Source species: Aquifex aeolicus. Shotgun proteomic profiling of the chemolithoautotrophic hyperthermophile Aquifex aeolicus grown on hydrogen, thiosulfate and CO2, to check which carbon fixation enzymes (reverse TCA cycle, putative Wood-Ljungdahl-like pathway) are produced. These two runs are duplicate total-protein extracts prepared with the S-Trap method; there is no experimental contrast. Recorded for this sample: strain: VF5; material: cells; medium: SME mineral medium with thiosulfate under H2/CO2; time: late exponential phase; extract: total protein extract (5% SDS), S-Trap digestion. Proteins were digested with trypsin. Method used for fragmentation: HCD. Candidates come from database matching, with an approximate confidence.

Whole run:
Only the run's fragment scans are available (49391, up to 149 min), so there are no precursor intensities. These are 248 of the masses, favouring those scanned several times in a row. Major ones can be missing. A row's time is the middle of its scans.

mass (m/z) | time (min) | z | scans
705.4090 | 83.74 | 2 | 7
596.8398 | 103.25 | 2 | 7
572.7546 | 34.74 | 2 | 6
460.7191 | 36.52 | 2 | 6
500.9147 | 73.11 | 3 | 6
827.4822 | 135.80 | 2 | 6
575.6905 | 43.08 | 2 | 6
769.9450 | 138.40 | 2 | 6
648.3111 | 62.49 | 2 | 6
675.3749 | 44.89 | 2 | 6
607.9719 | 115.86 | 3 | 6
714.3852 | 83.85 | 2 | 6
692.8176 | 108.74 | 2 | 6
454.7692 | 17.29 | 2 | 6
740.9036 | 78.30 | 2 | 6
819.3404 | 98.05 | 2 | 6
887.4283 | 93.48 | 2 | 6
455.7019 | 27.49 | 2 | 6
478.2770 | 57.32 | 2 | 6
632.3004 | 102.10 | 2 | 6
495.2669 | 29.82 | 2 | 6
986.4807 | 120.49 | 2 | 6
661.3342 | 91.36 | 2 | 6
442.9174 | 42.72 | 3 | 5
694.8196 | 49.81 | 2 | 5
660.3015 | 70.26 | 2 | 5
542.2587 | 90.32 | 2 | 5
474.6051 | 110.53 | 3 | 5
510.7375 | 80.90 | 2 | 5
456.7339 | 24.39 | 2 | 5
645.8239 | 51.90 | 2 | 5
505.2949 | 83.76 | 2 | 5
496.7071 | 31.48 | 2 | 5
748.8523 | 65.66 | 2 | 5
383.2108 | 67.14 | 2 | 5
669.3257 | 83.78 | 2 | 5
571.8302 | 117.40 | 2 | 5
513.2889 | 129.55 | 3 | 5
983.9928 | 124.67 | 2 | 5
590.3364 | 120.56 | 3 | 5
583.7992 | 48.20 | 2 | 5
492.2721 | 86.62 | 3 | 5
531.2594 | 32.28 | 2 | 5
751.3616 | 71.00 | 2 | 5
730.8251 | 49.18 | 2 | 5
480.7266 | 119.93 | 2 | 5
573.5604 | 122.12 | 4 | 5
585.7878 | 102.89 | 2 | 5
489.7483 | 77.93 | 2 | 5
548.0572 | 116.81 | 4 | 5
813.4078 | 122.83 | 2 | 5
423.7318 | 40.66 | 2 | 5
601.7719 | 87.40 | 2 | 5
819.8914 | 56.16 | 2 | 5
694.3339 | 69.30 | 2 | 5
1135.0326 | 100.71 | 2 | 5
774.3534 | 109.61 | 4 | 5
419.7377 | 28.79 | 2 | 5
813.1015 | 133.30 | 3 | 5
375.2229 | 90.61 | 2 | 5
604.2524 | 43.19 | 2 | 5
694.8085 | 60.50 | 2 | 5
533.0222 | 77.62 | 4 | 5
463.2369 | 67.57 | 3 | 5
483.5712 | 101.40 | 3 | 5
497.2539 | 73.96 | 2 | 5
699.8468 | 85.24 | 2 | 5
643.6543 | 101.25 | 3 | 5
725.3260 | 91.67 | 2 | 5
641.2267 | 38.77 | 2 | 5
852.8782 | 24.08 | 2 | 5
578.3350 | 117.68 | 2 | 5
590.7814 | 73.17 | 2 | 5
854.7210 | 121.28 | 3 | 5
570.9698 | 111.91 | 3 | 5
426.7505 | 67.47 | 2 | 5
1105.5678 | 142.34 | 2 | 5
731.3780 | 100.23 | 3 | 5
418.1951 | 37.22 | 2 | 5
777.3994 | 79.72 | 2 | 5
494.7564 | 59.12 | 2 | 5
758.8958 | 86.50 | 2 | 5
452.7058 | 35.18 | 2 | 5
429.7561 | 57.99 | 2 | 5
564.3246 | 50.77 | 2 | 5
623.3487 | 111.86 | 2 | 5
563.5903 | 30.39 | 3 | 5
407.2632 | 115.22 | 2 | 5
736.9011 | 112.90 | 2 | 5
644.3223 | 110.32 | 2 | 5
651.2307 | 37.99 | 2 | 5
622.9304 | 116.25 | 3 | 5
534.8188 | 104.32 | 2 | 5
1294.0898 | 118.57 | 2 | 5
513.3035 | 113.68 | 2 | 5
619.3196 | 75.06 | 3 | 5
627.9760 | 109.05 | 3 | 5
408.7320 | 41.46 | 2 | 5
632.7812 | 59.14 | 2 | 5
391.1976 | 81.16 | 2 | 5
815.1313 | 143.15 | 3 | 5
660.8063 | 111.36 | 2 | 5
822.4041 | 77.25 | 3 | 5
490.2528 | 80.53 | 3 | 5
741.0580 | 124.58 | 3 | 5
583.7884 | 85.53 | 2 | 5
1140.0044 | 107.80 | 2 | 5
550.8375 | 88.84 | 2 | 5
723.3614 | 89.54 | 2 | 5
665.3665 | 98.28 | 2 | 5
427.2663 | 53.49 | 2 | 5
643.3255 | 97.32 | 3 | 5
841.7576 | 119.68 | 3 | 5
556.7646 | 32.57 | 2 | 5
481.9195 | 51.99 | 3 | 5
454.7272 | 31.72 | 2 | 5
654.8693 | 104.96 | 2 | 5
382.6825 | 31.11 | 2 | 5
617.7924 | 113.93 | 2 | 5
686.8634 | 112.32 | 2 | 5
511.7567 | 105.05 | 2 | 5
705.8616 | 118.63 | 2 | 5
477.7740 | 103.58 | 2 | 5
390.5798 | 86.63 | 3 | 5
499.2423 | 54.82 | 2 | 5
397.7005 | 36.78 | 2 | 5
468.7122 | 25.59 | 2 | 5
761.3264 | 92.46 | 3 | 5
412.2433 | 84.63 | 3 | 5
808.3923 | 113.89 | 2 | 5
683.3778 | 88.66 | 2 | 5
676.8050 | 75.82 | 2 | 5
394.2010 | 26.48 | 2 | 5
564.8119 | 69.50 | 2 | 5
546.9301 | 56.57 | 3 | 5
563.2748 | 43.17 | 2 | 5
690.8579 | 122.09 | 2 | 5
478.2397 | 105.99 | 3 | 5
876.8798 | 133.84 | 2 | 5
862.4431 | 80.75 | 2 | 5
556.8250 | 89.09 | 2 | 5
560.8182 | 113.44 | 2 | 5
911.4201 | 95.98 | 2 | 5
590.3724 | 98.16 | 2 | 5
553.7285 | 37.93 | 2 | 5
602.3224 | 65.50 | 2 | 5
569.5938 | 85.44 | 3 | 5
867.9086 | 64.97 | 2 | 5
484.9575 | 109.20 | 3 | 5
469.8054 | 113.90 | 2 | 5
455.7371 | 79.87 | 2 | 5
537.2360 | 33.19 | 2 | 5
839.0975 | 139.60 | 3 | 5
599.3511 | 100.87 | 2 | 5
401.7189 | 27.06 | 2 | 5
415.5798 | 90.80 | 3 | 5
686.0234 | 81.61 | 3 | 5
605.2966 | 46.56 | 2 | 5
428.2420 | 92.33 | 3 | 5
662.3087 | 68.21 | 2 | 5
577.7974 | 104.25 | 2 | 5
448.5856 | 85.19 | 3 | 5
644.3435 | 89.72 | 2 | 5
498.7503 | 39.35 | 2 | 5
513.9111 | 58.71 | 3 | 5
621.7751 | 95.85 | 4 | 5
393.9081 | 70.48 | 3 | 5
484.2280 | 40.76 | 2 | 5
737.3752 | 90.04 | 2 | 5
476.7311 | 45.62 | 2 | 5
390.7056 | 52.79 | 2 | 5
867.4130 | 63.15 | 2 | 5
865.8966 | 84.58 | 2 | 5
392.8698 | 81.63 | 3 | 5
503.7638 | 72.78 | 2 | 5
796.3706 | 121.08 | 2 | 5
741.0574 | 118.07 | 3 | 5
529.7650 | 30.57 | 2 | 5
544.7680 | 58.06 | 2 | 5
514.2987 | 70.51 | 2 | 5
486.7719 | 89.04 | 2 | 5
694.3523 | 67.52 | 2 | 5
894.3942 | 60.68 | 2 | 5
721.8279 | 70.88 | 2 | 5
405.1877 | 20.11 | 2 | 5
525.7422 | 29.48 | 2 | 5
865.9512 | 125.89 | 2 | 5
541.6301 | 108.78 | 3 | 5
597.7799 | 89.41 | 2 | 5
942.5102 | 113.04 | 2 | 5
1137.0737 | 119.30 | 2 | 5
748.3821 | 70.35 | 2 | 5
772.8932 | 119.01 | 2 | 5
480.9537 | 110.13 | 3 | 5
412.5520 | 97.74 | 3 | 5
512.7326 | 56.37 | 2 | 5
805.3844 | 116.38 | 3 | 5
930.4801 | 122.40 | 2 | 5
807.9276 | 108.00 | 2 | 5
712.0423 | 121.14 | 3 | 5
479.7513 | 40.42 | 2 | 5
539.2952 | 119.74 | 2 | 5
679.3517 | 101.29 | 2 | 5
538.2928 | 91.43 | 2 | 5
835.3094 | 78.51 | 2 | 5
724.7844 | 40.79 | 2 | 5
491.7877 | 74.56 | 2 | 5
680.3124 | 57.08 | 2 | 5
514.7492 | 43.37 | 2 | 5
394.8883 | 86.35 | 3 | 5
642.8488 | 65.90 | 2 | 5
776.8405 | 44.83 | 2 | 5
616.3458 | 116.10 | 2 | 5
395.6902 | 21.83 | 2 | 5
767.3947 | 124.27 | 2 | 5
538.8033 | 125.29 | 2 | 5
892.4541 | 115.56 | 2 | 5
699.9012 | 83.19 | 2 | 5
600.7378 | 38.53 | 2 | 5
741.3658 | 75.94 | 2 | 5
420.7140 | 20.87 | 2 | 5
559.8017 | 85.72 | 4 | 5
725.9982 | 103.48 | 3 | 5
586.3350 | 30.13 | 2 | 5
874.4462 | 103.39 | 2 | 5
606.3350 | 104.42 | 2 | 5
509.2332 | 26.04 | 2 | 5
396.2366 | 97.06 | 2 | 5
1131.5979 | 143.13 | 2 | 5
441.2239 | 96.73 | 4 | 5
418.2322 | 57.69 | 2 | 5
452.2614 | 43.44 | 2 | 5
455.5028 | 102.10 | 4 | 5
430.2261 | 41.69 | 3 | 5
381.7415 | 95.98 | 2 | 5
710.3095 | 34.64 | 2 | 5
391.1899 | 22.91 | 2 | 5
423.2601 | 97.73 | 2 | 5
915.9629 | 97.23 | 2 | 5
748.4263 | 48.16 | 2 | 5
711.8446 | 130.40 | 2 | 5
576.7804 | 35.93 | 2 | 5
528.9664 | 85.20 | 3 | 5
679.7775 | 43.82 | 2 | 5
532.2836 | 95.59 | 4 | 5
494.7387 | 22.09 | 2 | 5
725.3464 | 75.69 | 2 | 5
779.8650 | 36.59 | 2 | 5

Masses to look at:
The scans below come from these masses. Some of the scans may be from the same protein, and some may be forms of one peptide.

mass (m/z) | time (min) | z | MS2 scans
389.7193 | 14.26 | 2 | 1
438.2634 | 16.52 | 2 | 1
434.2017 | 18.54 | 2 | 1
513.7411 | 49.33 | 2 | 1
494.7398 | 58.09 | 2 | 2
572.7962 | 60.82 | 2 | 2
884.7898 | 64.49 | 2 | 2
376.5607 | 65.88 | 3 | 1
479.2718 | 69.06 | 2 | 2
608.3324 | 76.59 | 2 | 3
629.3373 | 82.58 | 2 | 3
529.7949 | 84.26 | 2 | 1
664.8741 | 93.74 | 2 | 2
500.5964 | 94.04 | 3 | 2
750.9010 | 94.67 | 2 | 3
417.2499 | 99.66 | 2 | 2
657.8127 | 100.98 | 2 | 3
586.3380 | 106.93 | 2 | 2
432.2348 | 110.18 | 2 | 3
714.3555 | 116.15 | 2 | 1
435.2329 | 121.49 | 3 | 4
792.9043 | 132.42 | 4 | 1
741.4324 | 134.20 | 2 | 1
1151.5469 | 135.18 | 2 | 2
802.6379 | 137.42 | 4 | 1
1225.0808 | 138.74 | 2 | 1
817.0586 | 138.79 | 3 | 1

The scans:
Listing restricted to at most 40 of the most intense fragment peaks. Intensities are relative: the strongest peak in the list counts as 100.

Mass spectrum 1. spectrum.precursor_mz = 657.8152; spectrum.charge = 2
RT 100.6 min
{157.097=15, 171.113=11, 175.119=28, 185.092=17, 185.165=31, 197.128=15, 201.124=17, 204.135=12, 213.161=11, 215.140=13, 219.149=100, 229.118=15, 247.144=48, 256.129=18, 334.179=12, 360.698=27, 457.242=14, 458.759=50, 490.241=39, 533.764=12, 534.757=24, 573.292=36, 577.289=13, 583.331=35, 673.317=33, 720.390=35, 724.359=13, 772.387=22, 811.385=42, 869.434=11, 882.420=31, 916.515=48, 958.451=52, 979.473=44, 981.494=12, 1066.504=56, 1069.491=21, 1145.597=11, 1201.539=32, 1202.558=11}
Annotation: 457.242 y(3) +YFK; 673.317 y(5) +SE; 772.387 y(6) +V; 958.451 y(8) +GE; 1201.539 y(10) +DQ; 229.118 b(2) +ID; 1069.491 y(9)-17; 534.757 y(9)-18(2+); 201.124 a(2)
Proposed peptide: IDQGEVSEYFK (0.99)

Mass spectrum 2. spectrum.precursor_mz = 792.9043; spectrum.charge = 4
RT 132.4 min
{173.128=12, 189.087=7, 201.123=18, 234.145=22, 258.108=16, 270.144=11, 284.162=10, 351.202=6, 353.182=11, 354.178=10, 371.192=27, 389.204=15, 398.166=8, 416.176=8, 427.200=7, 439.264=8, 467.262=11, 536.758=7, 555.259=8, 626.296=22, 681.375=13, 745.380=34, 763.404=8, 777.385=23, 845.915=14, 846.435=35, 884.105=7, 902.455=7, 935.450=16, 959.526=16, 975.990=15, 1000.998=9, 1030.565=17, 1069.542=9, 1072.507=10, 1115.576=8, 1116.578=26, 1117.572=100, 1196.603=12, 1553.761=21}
Annotation: 234.145 y(2) +SK; 763.404 y(7); 1072.507 y(10) +HGD; 536.758 y(10)(2+); 1553.761 y(15); 845.915 y(16)(2+) +H; 902.455 y(17)(2+) +L; 975.990 y(18)(2+) +F; 1196.603 y(23)(2+); 201.123 b(2) +IS; 389.204 b(4) +ST; 1117.572 b(22)(2+); 745.380 b(22)(3+); 270.144 b(3)-18; 371.192 b(4)-18; 173.128 a(2); 189.087 int ST; 284.162 int PSV; 681.375 int PSVFLH
Proposed peptide: ISSTLSSTGTPSVFLHPAEALHGDMGLLDSK (0.90)

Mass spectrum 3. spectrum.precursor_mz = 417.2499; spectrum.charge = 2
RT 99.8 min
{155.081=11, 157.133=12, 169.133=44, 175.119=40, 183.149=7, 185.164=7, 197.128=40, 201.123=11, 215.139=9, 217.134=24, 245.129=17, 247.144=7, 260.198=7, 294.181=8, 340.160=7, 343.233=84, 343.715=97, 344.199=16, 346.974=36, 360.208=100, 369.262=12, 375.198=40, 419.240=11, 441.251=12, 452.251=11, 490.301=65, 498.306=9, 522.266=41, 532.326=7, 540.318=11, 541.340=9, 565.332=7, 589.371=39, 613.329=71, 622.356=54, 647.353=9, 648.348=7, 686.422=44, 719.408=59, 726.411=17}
Annotation: 343.233 y(3) +PVK; 490.301 y(4) +F; 589.371 y(5) +V; 686.422 y(6) +P; 343.715 y(6)(2+); 245.129 b(2) +FP; 344.199 b(3) +V; 217.134 a(2); 441.251 int PVFP; 540.318 int PVFPV
Proposed peptide: FPVFPVK (0.95)

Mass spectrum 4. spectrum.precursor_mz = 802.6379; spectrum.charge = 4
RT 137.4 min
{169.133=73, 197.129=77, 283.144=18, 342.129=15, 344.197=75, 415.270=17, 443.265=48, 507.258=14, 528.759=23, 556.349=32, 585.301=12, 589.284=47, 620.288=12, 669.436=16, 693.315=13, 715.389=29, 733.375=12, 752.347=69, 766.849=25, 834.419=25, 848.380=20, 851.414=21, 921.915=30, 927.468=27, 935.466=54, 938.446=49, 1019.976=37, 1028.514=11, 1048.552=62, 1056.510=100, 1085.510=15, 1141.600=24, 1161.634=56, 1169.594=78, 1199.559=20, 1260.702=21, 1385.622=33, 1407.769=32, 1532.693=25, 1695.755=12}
Annotation: 589.284 y(5); 752.347 y(6) +Y; 851.414 y(7) +V; 938.446 y(8) +S; 1085.510 y(9) +F; 1199.559 y(10) +N; 1385.622 y(12) +GE; 693.315 y(12)(2+); 1532.693 y(13) +F; 766.849 y(13)(2+); 1695.755 y(14) +Y; 848.380 y(14)(2+); 921.915 y(15)(2+) +F; 1019.976 y(17)(2+) +PV; 715.389 b(7); 927.468 b(9) +PD; 1056.510 b(10) +E; 528.759 b(10)(2+); 1169.594 b(11) +L; 585.301 b(11)(2+); 1028.514 a(10); 1141.600 a(11); 169.133 int PV-28; 197.129 int PV; 342.129 int PDE; 344.197 int PVF; 507.258 int PVFY
Proposed peptide: VGFRPGTPDELPVFYFGENFSVYGGHYR (0.99)

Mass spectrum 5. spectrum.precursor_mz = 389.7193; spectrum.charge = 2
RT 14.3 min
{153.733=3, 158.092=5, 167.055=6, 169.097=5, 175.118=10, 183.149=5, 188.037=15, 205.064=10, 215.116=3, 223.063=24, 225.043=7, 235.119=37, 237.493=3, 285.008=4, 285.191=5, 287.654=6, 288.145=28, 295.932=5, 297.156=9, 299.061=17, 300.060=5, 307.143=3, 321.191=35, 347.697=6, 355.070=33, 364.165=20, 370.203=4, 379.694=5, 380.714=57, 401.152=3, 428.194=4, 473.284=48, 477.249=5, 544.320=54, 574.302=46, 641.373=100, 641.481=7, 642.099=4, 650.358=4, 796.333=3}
Annotation: 175.118 y(1) +R; 473.284 y(5); 544.320 y(6) +A; 641.373 y(7) +P; 321.191 y(7)(2+); 235.119 b(2) +HP; 158.092 y(1)-17; 215.116 y(2)-17; 288.145 b(3)-18; 380.714 precursor-18(2+); 169.097 int PA; 297.156 int PAGA
Proposed peptide: HPAGALGR (0.95)

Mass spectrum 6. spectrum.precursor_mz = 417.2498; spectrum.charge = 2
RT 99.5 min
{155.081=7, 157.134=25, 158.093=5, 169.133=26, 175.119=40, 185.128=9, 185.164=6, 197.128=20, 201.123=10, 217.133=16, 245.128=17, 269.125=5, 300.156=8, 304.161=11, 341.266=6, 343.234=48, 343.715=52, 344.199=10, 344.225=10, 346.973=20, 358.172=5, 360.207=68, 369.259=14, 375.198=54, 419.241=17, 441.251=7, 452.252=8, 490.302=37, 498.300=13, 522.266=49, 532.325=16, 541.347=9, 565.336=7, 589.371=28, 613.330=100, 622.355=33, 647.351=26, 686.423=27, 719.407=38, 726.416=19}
Same precursor as scan 3 and at about the same time. Shared peaks include that scan's b(2), b(3), y(3), y(4), y(5), y(6) and y(6)(2+).
Annotation: 343.234 y(3) +PVK; 490.302 y(4) +F; 589.371 y(5) +V; 686.423 y(6) +P; 343.715 y(6)(2+); 245.128 b(2) +FP; 344.199 b(3) +V; 217.133 a(2); 441.251 int PVFP
Proposed peptide: FPVFPVK (0.95)

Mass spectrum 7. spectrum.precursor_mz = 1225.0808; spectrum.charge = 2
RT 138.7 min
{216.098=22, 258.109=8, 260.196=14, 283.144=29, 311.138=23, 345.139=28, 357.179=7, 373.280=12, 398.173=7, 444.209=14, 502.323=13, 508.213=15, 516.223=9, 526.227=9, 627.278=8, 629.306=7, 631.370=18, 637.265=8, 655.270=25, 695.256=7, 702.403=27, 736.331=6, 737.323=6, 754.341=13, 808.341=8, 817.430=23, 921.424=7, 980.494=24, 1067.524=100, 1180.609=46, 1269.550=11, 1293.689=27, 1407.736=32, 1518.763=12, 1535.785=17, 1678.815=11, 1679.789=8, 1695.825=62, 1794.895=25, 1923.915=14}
Annotation: 260.196 y(2) +LK; 373.280 y(3) +L; 502.323 y(4) +E; 631.370 y(5) +E; 702.403 y(6) +A; 817.430 y(7) +D; 980.494 y(8) +Y; 1067.524 y(9) +S; 1180.609 y(10) +I; 1293.689 y(11) +L; 1407.736 y(12) +N; 1535.785 y(13) +Q; 1695.825 y(14) +C(cam); 1794.895 y(15) +V; 311.138 b(2) +FY; 398.173 b(3) +S; 526.227 b(4) +Q; 655.270 b(5) +E; 754.341 b(6) +V; 1269.550 b(10); 1518.763 y(13)-17; 1678.815 y(14)-17; 508.213 b(4)-18; 637.265 b(5)-18; 736.331 b(6)-18; 283.144 a(2); 627.278 a(5); 216.098 int SQ; 258.109 int QE; 345.139 int SQE; 357.179 int QEV; 444.209 int SQEV; 516.223 int C(cam)QNL
Proposed peptide: FYSQEVC(cam)QNLISYDAEELLK (0.99)

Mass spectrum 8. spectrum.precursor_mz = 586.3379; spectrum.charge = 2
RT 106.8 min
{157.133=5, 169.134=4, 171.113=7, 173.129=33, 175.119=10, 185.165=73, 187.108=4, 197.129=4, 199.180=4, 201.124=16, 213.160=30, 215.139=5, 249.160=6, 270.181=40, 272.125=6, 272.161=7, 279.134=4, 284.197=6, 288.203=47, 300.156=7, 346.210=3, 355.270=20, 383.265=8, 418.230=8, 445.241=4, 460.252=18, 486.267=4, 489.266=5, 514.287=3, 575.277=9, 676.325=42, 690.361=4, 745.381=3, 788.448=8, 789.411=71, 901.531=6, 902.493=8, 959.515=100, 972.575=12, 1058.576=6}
Annotation: 175.119 y(1) +R; 288.203 y(2) +L; 460.252 y(4) +GD; 575.277 y(5) +D; 676.325 y(6) +T; 789.411 y(7) +I; 902.493 y(8) +I; 959.515 y(9) +G; 1058.576 y(10) +V; 213.160 b(2) +LV; 270.181 b(3) +G; 383.265 b(4) +I; 279.134 y(5)-18(2+); 185.165 a(2); 355.270 a(4); 171.113 int GI; 197.129 int IT-18; 215.139 int IT; 284.197 int GII
Proposed peptide: LVGIITDGDLR (0.99)

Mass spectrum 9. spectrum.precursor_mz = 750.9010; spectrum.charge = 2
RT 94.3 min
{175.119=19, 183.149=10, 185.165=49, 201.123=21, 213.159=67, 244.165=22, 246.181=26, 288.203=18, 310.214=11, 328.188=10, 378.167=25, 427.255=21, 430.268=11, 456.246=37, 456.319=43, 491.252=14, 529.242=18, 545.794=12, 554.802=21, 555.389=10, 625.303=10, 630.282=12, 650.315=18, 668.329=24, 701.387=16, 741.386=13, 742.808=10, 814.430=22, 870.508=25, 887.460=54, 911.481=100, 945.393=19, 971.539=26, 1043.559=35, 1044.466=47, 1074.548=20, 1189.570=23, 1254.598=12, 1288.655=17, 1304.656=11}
Annotation: 246.181 y(2) +VK; 456.319 y(4) +PI; 555.389 y(5) +V; 971.539 y(9); 554.802 y(10)(2+) +H; 529.242 b(4); 630.282 b(5) +T; 945.393 b(8) +GEE; 1044.466 b(9) +V; 1254.598 b(11) +PI; 545.794 y(10)-18(2+); 668.329 b(12)-18(2+); 201.123 a(2); 741.386 precursor-18(2+); 310.214 int VPI
Proposed peptide: DLYHTGEEVPIVK as its M+1 isotope (0.90)

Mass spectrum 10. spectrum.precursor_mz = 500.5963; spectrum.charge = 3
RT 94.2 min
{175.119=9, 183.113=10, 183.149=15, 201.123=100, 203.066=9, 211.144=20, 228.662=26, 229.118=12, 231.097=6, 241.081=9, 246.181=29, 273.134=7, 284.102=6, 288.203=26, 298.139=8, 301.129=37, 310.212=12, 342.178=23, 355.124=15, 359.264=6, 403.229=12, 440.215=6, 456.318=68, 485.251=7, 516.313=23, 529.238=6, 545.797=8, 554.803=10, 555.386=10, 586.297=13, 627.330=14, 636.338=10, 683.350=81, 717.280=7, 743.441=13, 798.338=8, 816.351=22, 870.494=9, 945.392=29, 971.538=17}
Annotation: 246.181 y(2) +VK; 359.264 y(3) +I; 456.318 y(4) +P; 228.662 y(4)(2+); 555.386 y(5) +V; 870.494 y(8) +GEE; 971.538 y(9) +T; 554.803 y(10)(2+) +H; 636.338 y(11)(2+) +Y; 229.118 b(2) +DL; 529.238 b(4) +YH; 816.351 b(7) +TGE; 945.392 b(8) +E; 545.797 y(10)-18(2+); 627.330 y(11)-18(2+); 798.338 b(7)-18; 201.123 a(2); 183.149 int PI-28; 211.144 int PI; 273.134 int YH-28; 301.129 int YH; 310.212 int VPI
Proposed peptide: DLYHTGEEVPIVK (0.99)

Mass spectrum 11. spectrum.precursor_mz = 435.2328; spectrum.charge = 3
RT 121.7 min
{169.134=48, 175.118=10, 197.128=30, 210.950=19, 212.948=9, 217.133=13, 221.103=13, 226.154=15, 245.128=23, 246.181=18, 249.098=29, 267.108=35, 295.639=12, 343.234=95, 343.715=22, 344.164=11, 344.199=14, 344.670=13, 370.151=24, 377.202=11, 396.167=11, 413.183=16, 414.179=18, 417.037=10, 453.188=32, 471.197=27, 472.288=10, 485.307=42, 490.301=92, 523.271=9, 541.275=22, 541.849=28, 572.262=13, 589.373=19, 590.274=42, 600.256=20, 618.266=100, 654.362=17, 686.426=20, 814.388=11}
Against scan 3, the neutral mass is about 470.19 Da heavier. Recurring here: that scan's y(3), y(4), y(5), y(6) and y(6)(2+). Moved by the same mass: that scan's b(3) to 814.388 (b(7) here).
Annotation: 246.181 y(2) +VK; 343.234 y(3) +P; 490.301 y(4) +F; 589.373 y(5) +V; 686.426 y(6) +P; 343.715 y(6)(2+); 267.108 b(2) +EH; 414.179 b(3) +F; 471.197 b(4) +G; 618.266 b(5) +F; 814.388 b(7) +PV; 472.288 y(4)-18; 249.098 b(2)-18; 396.167 b(3)-18; 453.188 b(4)-18; 600.256 b(5)-18; 590.274 a(5); 169.134 int PV-28; 197.128 int PV; 217.133 int FP-28; 245.128 int FP; 344.199 int FPV
Proposed peptide: EHFGFPVFPVK (0.99)

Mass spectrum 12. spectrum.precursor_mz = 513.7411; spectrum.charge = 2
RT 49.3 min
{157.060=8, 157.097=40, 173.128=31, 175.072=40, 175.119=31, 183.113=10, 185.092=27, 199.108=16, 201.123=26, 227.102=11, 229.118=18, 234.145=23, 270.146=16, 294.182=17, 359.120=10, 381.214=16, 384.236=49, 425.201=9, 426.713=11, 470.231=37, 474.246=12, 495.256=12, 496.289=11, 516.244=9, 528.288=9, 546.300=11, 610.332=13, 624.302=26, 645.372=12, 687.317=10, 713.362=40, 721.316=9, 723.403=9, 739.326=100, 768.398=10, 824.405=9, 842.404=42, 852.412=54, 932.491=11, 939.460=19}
Annotation: 234.145 y(2) +SK; 381.214 y(3) +F; 495.256 y(4) +N; 624.302 y(5) +E; 739.326 y(6) +D; 852.412 y(7) +L; 426.713 y(7)(2+); 939.460 y(8) +S; 470.231 y(8)(2+); 175.072 b(2) +SS; 721.316 y(6)-18; 157.060 b(2)-18; 270.146 b(3)-18; 173.128 int SL-28; 183.113 int SL-18; 201.123 int SL; 229.118 int LD; 359.120 int DEN
Proposed peptide: SSLDENFSK (0.99)

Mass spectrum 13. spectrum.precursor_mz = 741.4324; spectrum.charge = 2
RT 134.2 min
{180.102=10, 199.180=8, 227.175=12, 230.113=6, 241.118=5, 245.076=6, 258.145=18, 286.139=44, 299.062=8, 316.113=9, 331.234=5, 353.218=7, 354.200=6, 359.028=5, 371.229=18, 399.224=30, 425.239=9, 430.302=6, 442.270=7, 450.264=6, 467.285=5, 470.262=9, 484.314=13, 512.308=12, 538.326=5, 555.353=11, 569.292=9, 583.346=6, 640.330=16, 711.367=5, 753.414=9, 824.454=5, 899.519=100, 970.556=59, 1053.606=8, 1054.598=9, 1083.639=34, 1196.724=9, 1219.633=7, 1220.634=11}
Annotation: 331.234 y(3) +ALK; 430.302 y(4) +V; 899.519 y(9); 450.264 y(9)(2+); 970.556 y(10) +A; 1083.639 y(11) +L; 1196.724 y(12) +L; 286.139 b(3) +N(deam)GI; 399.224 b(4) +L; 512.308 b(5) +L; 583.346 b(6) +A; 258.145 a(3); 371.229 a(4); 484.314 a(5); 555.353 a(6); 199.180 int IL-28; 227.175 int IL; 353.218 int LAPA; 569.292 int PATAEV
Proposed peptide: N(deam)GILLAPATAEVALK (0.85)

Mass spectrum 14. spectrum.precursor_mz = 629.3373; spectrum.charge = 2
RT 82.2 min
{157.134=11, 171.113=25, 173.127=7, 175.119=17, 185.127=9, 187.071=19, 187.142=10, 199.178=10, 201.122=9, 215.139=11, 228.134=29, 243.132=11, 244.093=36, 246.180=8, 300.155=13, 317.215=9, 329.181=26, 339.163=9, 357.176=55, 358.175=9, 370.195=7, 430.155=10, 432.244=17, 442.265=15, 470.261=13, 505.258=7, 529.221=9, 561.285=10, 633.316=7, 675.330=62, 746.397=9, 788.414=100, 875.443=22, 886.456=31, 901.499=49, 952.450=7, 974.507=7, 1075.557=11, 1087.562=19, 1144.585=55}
Annotation: 246.180 y(2) +VK; 317.215 y(3) +A; 432.244 y(4) +D; 561.285 y(5) +E; 675.330 y(6) +N; 788.414 y(7) +I; 901.499 y(8) +I; 1087.562 y(10) +GE; 1144.585 y(11) +G; 171.113 b(2) +LG; 228.134 b(3) +G; 357.176 b(4) +E; 470.261 b(5) +I; 339.163 b(4)-18; 329.181 a(4); 442.265 a(5); 187.071 int GE; 215.139 int EI-28; 243.132 int EI; 244.093 int NE; 300.155 int GEI; 430.155 int NEDA
Proposed peptide: LGGEIINEDAVK (0.99)

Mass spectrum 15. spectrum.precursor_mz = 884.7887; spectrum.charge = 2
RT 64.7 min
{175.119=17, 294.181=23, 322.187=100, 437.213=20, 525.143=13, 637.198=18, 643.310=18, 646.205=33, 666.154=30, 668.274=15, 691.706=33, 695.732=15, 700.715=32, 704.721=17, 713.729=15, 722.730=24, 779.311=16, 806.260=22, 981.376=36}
Annotation: none
Proposed peptide: unidentified

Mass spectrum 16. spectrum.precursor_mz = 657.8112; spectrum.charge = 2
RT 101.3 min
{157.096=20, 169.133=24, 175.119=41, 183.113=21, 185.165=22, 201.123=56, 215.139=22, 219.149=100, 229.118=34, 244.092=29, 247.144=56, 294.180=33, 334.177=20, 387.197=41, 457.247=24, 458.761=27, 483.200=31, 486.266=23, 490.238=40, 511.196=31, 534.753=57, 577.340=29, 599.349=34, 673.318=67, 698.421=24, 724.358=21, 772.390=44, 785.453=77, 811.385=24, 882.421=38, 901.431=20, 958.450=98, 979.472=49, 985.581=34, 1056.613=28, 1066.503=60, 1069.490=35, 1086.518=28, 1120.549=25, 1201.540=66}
Same precursor as scan 1. Recurring here: that scan's b(2), y(3), y(5), y(6), y(8) and y(10).
Annotation: 294.180 y(2) +FK; 457.247 y(3) +Y; 673.318 y(5) +SE; 772.390 y(6) +V; 901.431 y(7) +E; 958.450 y(8) +G; 1086.518 y(9) +Q; 1201.540 y(10) +D; 229.118 b(2) +ID; 1069.490 y(9)-17; 534.753 y(9)-18(2+); 201.123 a(2)
Proposed peptide: IDQGEVSEYFK (0.99)

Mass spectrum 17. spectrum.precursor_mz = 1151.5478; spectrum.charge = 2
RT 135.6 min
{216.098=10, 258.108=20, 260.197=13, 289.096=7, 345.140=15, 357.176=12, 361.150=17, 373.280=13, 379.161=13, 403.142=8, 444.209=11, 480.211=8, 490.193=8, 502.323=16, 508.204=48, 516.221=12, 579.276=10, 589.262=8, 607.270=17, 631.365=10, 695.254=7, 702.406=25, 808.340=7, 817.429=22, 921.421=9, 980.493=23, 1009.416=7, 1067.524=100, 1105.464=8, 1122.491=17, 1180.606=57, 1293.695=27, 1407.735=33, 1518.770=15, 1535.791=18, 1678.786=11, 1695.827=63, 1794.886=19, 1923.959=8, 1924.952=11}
Relative to scan 7, the neutral mass is about 147.07 Da lighter. Recurring here: that scan's y(8), y(9), y(10), y(11), y(12), y(13), y(14) and y(15). Moved by the same mass: that scan's b(4) to 379.161 (b(3) here), b(5) to 508.204 (b(4) here), b(6) to 607.270 (b(5) here), b(10) to 1122.491 (b(9) here).
Annotation: 260.197 y(2) +LK; 373.280 y(3) +L; 502.323 y(4) +E; 631.365 y(5) +E; 702.406 y(6) +A; 817.429 y(7) +D; 980.493 y(8) +Y; 1067.524 y(9) +S; 1180.606 y(10) +I; 1293.695 y(11) +L; 1407.735 y(12) +N; 1535.791 y(13) +Q; 1695.827 y(14) +C(cam); 1794.886 y(15) +V; 379.161 b(3) +YSQ; 508.204 b(4) +E; 607.270 b(5) +V; 1122.491 b(9); 1518.770 y(13)-17; 1678.786 y(14)-17; 361.150 b(3)-18; 490.193 b(4)-18; 589.262 b(5)-18; 1105.464 b(9)-17; 480.211 a(4); 579.276 a(5); 216.098 int SQ; 258.108 int QE; 289.096 int C(cam)Q; 345.140 int SQE; 357.176 int QEV; 403.142 int C(cam)QN; 444.209 int SQEV; 516.221 int C(cam)QNL
Proposed peptide: YSQEVC(cam)QNLISYDAEELLK (0.99)

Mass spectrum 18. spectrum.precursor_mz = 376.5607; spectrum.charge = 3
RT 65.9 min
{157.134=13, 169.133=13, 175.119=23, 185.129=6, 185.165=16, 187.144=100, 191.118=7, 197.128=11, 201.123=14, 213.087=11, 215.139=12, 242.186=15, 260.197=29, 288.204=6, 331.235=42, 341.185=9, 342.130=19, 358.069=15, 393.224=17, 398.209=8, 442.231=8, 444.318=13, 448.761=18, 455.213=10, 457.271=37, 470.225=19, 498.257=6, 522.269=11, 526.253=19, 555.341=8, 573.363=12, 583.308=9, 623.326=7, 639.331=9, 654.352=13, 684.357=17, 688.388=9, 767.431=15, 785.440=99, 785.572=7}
Annotation: 260.197 y(2) +LK; 331.235 y(3) +A; 444.318 y(4) +L; 573.363 y(5) +E; 688.388 y(6) +D; 785.440 y(7) +P; 393.224 y(7)(2+); 457.271 y(8)(2+) +K; 215.139 b(2) +TI; 684.357 b(6); 242.186 y(2)-18; 767.431 y(7)-18; 448.761 y(8)-17(2+); 197.128 b(2)-18; 187.144 a(2); 157.134 int LA-28; 185.129 int LA; 213.087 int PD; 341.185 int KPD; 342.130 int PDE; 455.213 int PDEL; 470.225 int KPDE; 526.253 int PDELA; 639.331 int PDELAL
Proposed peptide: TIKPDELALK (0.99)

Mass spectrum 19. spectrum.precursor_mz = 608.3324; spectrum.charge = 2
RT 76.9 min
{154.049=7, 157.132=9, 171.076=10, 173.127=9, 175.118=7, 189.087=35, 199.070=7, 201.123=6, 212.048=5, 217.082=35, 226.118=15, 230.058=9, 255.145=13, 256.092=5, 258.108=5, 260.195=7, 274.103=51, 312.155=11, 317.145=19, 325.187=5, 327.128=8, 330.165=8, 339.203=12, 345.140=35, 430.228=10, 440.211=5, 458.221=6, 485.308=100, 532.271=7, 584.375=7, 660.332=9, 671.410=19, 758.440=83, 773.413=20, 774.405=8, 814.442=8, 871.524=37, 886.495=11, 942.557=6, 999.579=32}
Annotation: 260.195 y(2) +LK; 485.308 y(4) +PQ; 584.375 y(5) +V; 671.410 y(6) +S; 758.440 y(7) +S; 871.524 y(8) +I; 942.557 y(9) +A; 999.579 y(10) +G; 217.082 b(2) +SE; 274.103 b(3) +G; 345.140 b(4) +A; 458.221 b(5) +I; 199.070 b(2)-18; 256.092 b(3)-18; 327.128 b(4)-18; 440.211 b(5)-18; 189.087 a(2); 317.145 a(4); 430.228 a(5); 173.127 int IS-28; 201.123 int IS; 226.118 int PQ; 258.108 int EGA; 325.187 int VPQ; 339.203 int PQL
Proposed peptide: SEGAISSVPQLK (0.99)

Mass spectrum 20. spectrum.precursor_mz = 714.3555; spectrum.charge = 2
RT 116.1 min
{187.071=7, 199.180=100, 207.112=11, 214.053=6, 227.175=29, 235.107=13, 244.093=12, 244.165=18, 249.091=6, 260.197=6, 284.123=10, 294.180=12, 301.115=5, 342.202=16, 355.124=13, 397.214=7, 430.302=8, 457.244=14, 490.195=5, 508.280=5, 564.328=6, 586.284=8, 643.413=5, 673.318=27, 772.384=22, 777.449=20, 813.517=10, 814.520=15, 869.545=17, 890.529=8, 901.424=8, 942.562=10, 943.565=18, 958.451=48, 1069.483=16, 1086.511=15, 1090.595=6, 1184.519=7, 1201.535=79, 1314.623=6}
Compared with scan 1, this peptide measures about 113.08 Da heavier. Shared peaks include scan 1's y(3), y(5), y(6), y(8) and y(10). Moved by the same mass: scan 1's b(2) to 342.202 (b(3) here).
Annotation: 294.180 y(2) +FK; 457.244 y(3) +Y; 586.284 y(4) +E; 673.318 y(5) +S; 772.384 y(6) +V; 901.424 y(7) +E; 958.451 y(8) +G; 1086.511 y(9) +Q; 1201.535 y(10) +D; 1314.623 y(11) +I; 227.175 b(2) +LI; 342.202 b(3) +D; 1069.483 y(9)-17; 1184.519 y(10)-17; 199.180 a(2); 187.071 int GE; 244.093 int DQ; 301.115 int DQG
Proposed peptide: LIDQGEVSEYFK (0.99)
Probably co-isolated: YATM(ox)EGLNVGLIK (2+, m/z 712.88): 235.107 b(2); 260.197 y(2); 430.302 y(4); 643.413 y(6); 813.517 y(8); 942.562 y(9)

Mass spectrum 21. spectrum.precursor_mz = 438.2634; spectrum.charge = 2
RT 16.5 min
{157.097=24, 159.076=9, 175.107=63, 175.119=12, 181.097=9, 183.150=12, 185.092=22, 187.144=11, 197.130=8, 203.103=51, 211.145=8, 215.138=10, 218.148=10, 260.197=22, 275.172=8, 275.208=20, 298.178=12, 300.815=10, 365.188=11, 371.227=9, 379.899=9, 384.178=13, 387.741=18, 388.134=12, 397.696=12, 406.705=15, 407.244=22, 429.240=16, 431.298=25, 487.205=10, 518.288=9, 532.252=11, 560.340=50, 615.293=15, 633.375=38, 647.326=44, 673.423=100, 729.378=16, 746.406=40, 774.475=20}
Annotation: 275.208 y(2) +KK; 431.298 y(4) +GV; 560.340 y(5) +E; 673.423 y(6) +L; 774.475 y(7) +T; 387.741 y(7)(2+); 203.103 b(2) +TT; 185.092 b(2)-18; 298.178 b(3)-18; 175.107 a(2); 157.097 int GV; 187.144 int TL-28; 197.130 int TL-18; 215.138 int TL
Proposed peptide: TTLEGVKK (0.99)

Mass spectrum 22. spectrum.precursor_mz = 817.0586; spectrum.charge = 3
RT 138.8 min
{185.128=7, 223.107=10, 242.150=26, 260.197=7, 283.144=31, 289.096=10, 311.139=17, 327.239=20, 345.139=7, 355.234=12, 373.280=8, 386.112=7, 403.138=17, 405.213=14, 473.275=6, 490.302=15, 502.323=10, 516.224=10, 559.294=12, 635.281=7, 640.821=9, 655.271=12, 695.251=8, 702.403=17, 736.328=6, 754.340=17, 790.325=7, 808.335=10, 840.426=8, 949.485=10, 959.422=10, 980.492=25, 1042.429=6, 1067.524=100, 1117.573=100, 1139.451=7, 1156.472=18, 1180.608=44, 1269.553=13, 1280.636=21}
The same neutral mass as scan 7, at another charge and at about the same time. Recurring here: scan 7's b(10), y(2), y(3), y(4), y(6), y(8), y(9) and y(10).
Annotation: 260.197 y(2) +LK; 373.280 y(3) +L; 502.323 y(4) +E; 702.403 y(6) +AE; 980.492 y(8) +YD; 1067.524 y(9) +S; 1180.608 y(10) +I; 311.139 b(2) +FY; 655.271 b(5) +SQE; 754.340 b(6) +V; 1042.429 b(8) +C(cam)Q; 1156.472 b(9) +N; 1269.553 b(10) +L; 736.328 b(6)-18; 1139.451 b(9)-17; 283.144 a(2); 289.096 int C(cam)Q; 345.139 int SQE; 403.138 int C(cam)QN; 516.224 int C(cam)QNL
Proposed peptide: FYSQEVC(cam)QNLISYDAEELLK (0.99)

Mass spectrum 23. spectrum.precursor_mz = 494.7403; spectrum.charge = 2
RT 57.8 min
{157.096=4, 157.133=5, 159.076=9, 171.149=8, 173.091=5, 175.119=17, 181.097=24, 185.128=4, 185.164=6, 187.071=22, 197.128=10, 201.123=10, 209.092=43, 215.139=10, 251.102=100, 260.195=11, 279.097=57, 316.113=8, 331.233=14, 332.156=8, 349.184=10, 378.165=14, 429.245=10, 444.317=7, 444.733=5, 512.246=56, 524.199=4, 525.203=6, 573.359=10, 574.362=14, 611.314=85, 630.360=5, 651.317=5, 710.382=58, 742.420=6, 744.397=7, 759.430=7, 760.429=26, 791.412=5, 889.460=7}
Annotation: 175.119 y(1) +R; 349.184 y(3) +SS; 512.246 y(4) +Y; 611.314 y(5) +V; 710.382 y(6) +V; 279.097 b(2) +DY; 378.165 b(3) +V; 332.156 y(3)-17; 251.102 a(2)
Proposed peptide: DYVVYSSR (0.99)

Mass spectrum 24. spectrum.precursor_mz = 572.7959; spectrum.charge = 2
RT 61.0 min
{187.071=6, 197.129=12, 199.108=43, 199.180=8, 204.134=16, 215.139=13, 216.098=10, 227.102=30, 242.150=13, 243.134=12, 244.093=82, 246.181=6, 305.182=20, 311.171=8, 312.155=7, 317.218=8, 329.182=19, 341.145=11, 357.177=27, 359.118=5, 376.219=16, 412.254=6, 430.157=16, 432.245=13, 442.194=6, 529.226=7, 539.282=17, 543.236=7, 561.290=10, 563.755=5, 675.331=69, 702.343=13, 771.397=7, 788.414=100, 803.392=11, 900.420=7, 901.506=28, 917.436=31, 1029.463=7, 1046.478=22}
Relative to scan 14, the neutral mass is about 113.08 Da lighter. Recurring here: that scan's y(2), y(3), y(4), y(5), y(6), y(7) and y(8). Shifted by that mass: that scan's b(4) to 244.093 (b(3) here), b(5) to 357.177 (b(4) here).
Annotation: 246.181 y(2) +VK; 317.218 y(3) +A; 432.245 y(4) +D; 561.290 y(5) +E; 675.331 y(6) +N; 788.414 y(7) +I; 901.506 y(8) +I; 244.093 b(3) +GGE; 357.177 b(4) +I; 216.098 a(3); 329.182 a(4); 187.071 int GE; 215.139 int EI-28; 243.134 int EI; 359.118 int NED; 430.157 int NEDA
Proposed peptide: GGEIINEDAVK (0.99)

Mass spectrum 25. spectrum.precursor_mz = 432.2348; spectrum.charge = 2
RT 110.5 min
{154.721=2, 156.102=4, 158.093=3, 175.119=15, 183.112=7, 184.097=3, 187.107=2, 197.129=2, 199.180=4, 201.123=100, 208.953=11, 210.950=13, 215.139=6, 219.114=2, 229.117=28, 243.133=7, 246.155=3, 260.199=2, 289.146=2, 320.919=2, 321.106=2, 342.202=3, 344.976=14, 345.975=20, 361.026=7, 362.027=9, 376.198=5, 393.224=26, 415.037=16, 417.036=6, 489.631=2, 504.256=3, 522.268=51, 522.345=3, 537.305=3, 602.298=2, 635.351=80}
Annotation: 175.119 y(1) +R; 246.155 y(2) +A; 393.224 y(3) +F; 522.268 y(4) +E; 635.351 y(5) +L; 229.117 b(2) +DL; 342.202 b(3) +L; 158.093 y(1)-17; 376.198 y(3)-17; 504.256 y(4)-18; 201.123 a(2); 215.139 int LE-28; 219.114 int FA; 243.133 int LE
Proposed peptide: DLLEFAR (0.99)

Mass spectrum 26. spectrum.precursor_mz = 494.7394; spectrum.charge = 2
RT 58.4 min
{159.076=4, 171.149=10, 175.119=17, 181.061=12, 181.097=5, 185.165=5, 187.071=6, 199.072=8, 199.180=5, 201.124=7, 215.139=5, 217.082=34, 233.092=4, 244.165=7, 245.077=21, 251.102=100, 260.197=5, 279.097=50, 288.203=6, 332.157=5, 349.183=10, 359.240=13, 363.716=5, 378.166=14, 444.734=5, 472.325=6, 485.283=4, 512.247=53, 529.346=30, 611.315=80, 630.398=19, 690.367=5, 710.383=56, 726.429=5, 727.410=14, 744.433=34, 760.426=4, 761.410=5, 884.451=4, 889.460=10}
The same precursor as scan 23. The peaks in common include that scan's b(2), b(3), y(1), y(3), y(4), y(5) and y(6).
Annotation: 175.119 y(1) +R; 349.183 y(3) +SS; 512.247 y(4) +Y; 611.315 y(5) +V; 710.383 y(6) +V; 279.097 b(2) +DY; 378.166 b(3) +V; 332.157 y(3)-17; 251.102 a(2)
Proposed peptide: DYVVYSSR (0.99)

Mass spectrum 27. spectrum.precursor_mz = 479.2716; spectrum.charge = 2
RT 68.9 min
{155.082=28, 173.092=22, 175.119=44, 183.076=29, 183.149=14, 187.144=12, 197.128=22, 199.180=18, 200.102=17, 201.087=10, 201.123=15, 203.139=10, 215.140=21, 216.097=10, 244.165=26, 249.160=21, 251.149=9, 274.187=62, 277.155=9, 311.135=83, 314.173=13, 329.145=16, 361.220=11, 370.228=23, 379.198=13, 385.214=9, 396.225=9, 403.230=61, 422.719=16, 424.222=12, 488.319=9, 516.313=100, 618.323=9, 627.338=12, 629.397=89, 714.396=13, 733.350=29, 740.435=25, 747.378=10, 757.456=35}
Annotation: 175.119 y(1) +R; 274.187 y(2) +V; 403.230 y(3) +E; 516.313 y(4) +L; 629.397 y(5) +L; 757.456 y(6) +Q; 201.087 b(2) +EA; 329.145 b(3) +Q; 740.435 y(6)-17; 370.228 y(6)-18(2+); 183.076 b(2)-18; 311.135 b(3)-18; 424.222 b(4)-18; 173.092 a(2); 200.102 int AQ
Proposed peptide: EAQLLEVR (0.99)

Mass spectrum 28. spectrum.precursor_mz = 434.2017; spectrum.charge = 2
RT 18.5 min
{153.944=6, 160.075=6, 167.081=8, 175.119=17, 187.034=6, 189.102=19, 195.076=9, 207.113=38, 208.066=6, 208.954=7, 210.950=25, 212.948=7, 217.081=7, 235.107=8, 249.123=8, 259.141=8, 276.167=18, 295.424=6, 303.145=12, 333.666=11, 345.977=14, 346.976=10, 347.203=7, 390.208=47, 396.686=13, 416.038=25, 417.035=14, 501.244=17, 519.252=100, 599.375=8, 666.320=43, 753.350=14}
Annotation: 175.119 y(1) +R; 276.167 y(2) +T; 390.208 y(3) +N; 519.252 y(4) +E; 666.320 y(5) +F; 333.666 y(5)(2+); 753.350 y(6) +S; 259.141 y(2)-17; 501.244 y(4)-18; 396.686 y(7)-18(2+); 207.113 int SF-28; 235.107 int SF
Proposed peptide: GGSFENTR (0.99)

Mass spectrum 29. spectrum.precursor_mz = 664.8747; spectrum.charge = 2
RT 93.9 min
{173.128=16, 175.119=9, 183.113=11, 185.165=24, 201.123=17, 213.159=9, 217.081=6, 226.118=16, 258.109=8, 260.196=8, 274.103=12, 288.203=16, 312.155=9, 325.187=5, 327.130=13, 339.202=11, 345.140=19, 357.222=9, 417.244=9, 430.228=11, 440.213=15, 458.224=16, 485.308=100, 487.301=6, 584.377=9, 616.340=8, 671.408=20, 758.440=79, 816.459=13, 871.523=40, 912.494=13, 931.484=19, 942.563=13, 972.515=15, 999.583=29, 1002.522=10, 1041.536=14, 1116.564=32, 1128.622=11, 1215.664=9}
Against scan 19, this peptide measures about 113.08 Da heavier. The peaks in common include that scan's y(2), y(4), y(5), y(6), y(7), y(8), y(9) and y(10). Moved by the same mass: that scan's b(4) to 458.224 (b(5) here).
Annotation: 260.196 y(2) +LK; 485.308 y(4) +PQ; 584.377 y(5) +V; 671.408 y(6) +S; 758.440 y(7) +S; 871.523 y(8) +I; 942.563 y(9) +A; 999.583 y(10) +G; 1128.622 y(11) +E; 1215.664 y(12) +S; 201.123 b(2) +LS; 458.224 b(5) +EGA; 183.113 b(2)-18; 312.155 b(3)-18; 440.213 b(5)-18; 173.128 a(2); 430.228 a(5); 217.081 int SE; 226.118 int PQ; 258.109 int EGA; 274.103 int SEG; 325.187 int VPQ; 339.202 int PQL; 345.140 int SEGA
Proposed peptide: LSEGAISSVPQLK (0.99)

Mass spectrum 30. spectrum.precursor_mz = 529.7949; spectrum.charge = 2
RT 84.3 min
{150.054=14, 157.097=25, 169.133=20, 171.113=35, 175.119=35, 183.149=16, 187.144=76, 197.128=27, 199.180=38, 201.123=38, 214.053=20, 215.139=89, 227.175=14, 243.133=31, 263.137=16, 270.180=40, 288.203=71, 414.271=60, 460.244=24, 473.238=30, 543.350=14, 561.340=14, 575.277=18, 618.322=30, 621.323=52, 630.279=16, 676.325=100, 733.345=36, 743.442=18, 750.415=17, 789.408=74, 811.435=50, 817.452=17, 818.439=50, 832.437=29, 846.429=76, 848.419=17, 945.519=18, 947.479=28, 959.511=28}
Compared with scan 8, the neutral mass is about 113.09 Da lighter. Recurring here: scan 8's y(1), y(2), y(5), y(6), y(7) and y(9). Moved by the same mass: scan 8's b(3) to 157.097 (b(2) here), b(4) to 270.180 (b(3) here).
Annotation: 175.119 y(1) +R; 288.203 y(2) +L; 575.277 y(5) +DGD; 676.325 y(6) +T; 789.408 y(7) +I; 959.511 y(9) +GI; 157.097 b(2) +VG; 270.180 b(3) +I
Proposed peptide: VGIITDGDLR (0.99)

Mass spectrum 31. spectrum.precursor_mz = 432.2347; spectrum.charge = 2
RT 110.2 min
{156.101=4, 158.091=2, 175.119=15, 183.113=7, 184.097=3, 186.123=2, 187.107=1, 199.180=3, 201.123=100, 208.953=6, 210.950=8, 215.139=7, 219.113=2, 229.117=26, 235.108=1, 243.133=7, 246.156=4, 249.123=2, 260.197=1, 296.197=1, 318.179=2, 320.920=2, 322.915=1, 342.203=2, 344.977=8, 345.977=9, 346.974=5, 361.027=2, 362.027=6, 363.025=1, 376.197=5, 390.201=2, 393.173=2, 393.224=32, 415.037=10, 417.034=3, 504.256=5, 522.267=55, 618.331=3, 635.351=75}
Same precursor as scan 25 and at about the same time. Recurring here: that scan's b(2), b(3), y(1), y(2), y(3), y(4) and y(5).
Annotation: 175.119 y(1) +R; 246.156 y(2) +A; 393.224 y(3) +F; 522.267 y(4) +E; 635.351 y(5) +L; 318.179 y(5)(2+); 229.117 b(2) +DL; 342.203 b(3) +L; 158.091 y(1)-17; 376.197 y(3)-17; 504.256 y(4)-18; 618.331 y(5)-17; 201.123 a(2); 215.139 int LE-28; 219.113 int FA; 243.133 int LE; 390.201 int LEF
Proposed peptide: DLLEFAR (0.99)

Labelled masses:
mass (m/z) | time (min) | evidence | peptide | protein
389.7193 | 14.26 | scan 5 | HPAGALGR | aq_1546
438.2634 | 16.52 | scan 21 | TTLEGVKK | FAD dependent oxidoreductase domain-containing protein (O66924)
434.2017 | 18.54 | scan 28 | GGSFENTR | aq_1546
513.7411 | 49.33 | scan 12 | SSLDENFSK | aq_1546
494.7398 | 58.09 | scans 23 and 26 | DYVVYSSR | FAD dependent oxidoreductase domain-containing protein (O66924)
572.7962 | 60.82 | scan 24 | GGEIINEDAVK | FAD dependent oxidoreductase domain-containing protein (O66924)
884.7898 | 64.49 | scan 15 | unassigned | -
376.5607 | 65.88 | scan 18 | TIKPDELALK | aq_1546
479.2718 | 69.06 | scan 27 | EAQLLEVR | FAD dependent oxidoreductase domain-containing protein (O66924)
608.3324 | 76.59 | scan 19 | SEGAISSVPQLK | FAD dependent oxidoreductase domain-containing protein (O66924)
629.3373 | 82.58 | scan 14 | LGGEIINEDAVK | FAD dependent oxidoreductase domain-containing protein (O66924)
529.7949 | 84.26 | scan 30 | VGIITDGDLR | aq_1546
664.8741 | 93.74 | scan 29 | LSEGAISSVPQLK | FAD dependent oxidoreductase domain-containing protein (O66924)
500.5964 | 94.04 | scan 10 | DLYHTGEEVPIVK | aq_1546
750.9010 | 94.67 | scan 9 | DLYHTGEEVPIVK as its M+1 isotope | aq_1546
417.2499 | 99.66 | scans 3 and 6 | FPVFPVK | FAD dependent oxidoreductase domain-containing protein (O66924)
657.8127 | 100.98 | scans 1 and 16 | IDQGEVSEYFK | FAD dependent oxidoreductase domain-containing protein (O66924)
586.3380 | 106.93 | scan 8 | LVGIITDGDLR | aq_1546
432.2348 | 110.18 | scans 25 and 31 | DLLEFAR | aq_1546
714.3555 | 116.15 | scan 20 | LIDQGEVSEYFK | FAD dependent oxidoreductase domain-containing protein (O66924)
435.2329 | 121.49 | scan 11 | EHFGFPVFPVK | FAD dependent oxidoreductase domain-containing protein (O66924)
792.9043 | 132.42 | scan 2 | ISSTLSSTGTPSVFLHPAEALHGDMGLLDSK | aq_1546
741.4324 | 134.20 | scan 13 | N(deam)GILLAPATAEVALK | FAD dependent oxidoreductase domain-containing protein (O66924)
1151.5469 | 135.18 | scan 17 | YSQEVC(cam)QNLISYDAEELLK | FAD dependent oxidoreductase domain-containing protein (O66924)
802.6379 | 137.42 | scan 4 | VGFRPGTPDELPVFYFGENFSVYGGHYR | FAD dependent oxidoreductase domain-containing protein (O66924)
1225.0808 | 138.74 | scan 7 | FYSQEVC(cam)QNLISYDAEELLK | FAD dependent oxidoreductase domain-containing protein (O66924)
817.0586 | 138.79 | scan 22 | FYSQEVC(cam)QNLISYDAEELLK | FAD dependent oxidoreductase domain-containing protein (O66924)

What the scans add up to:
- Scans 1, 3, 4, 6, 7, 11, 13, 14, 16, 17, 19, 20, 21, 22, 23, 24, 26, 27 and 29: 15 peptides of FAD dependent oxidoreductase domain-containing protein (aq_707, O66924). These scans cover residues 107-126, 163-174, 207-217, 229-236 and 261-344 of its 353 residues.
- Scans 2, 5, 8, 9, 10, 12, 18, 25, 28, 30 and 31: 9 peptides of Uncharacterized phosphosugar isomerase aq_1546 (aq_1546, O67500). These scans cover residues 5-11, 26-34, 61-91, 187-194, 201-213, 242-252, 258-265 and 276-285 of its 322 residues.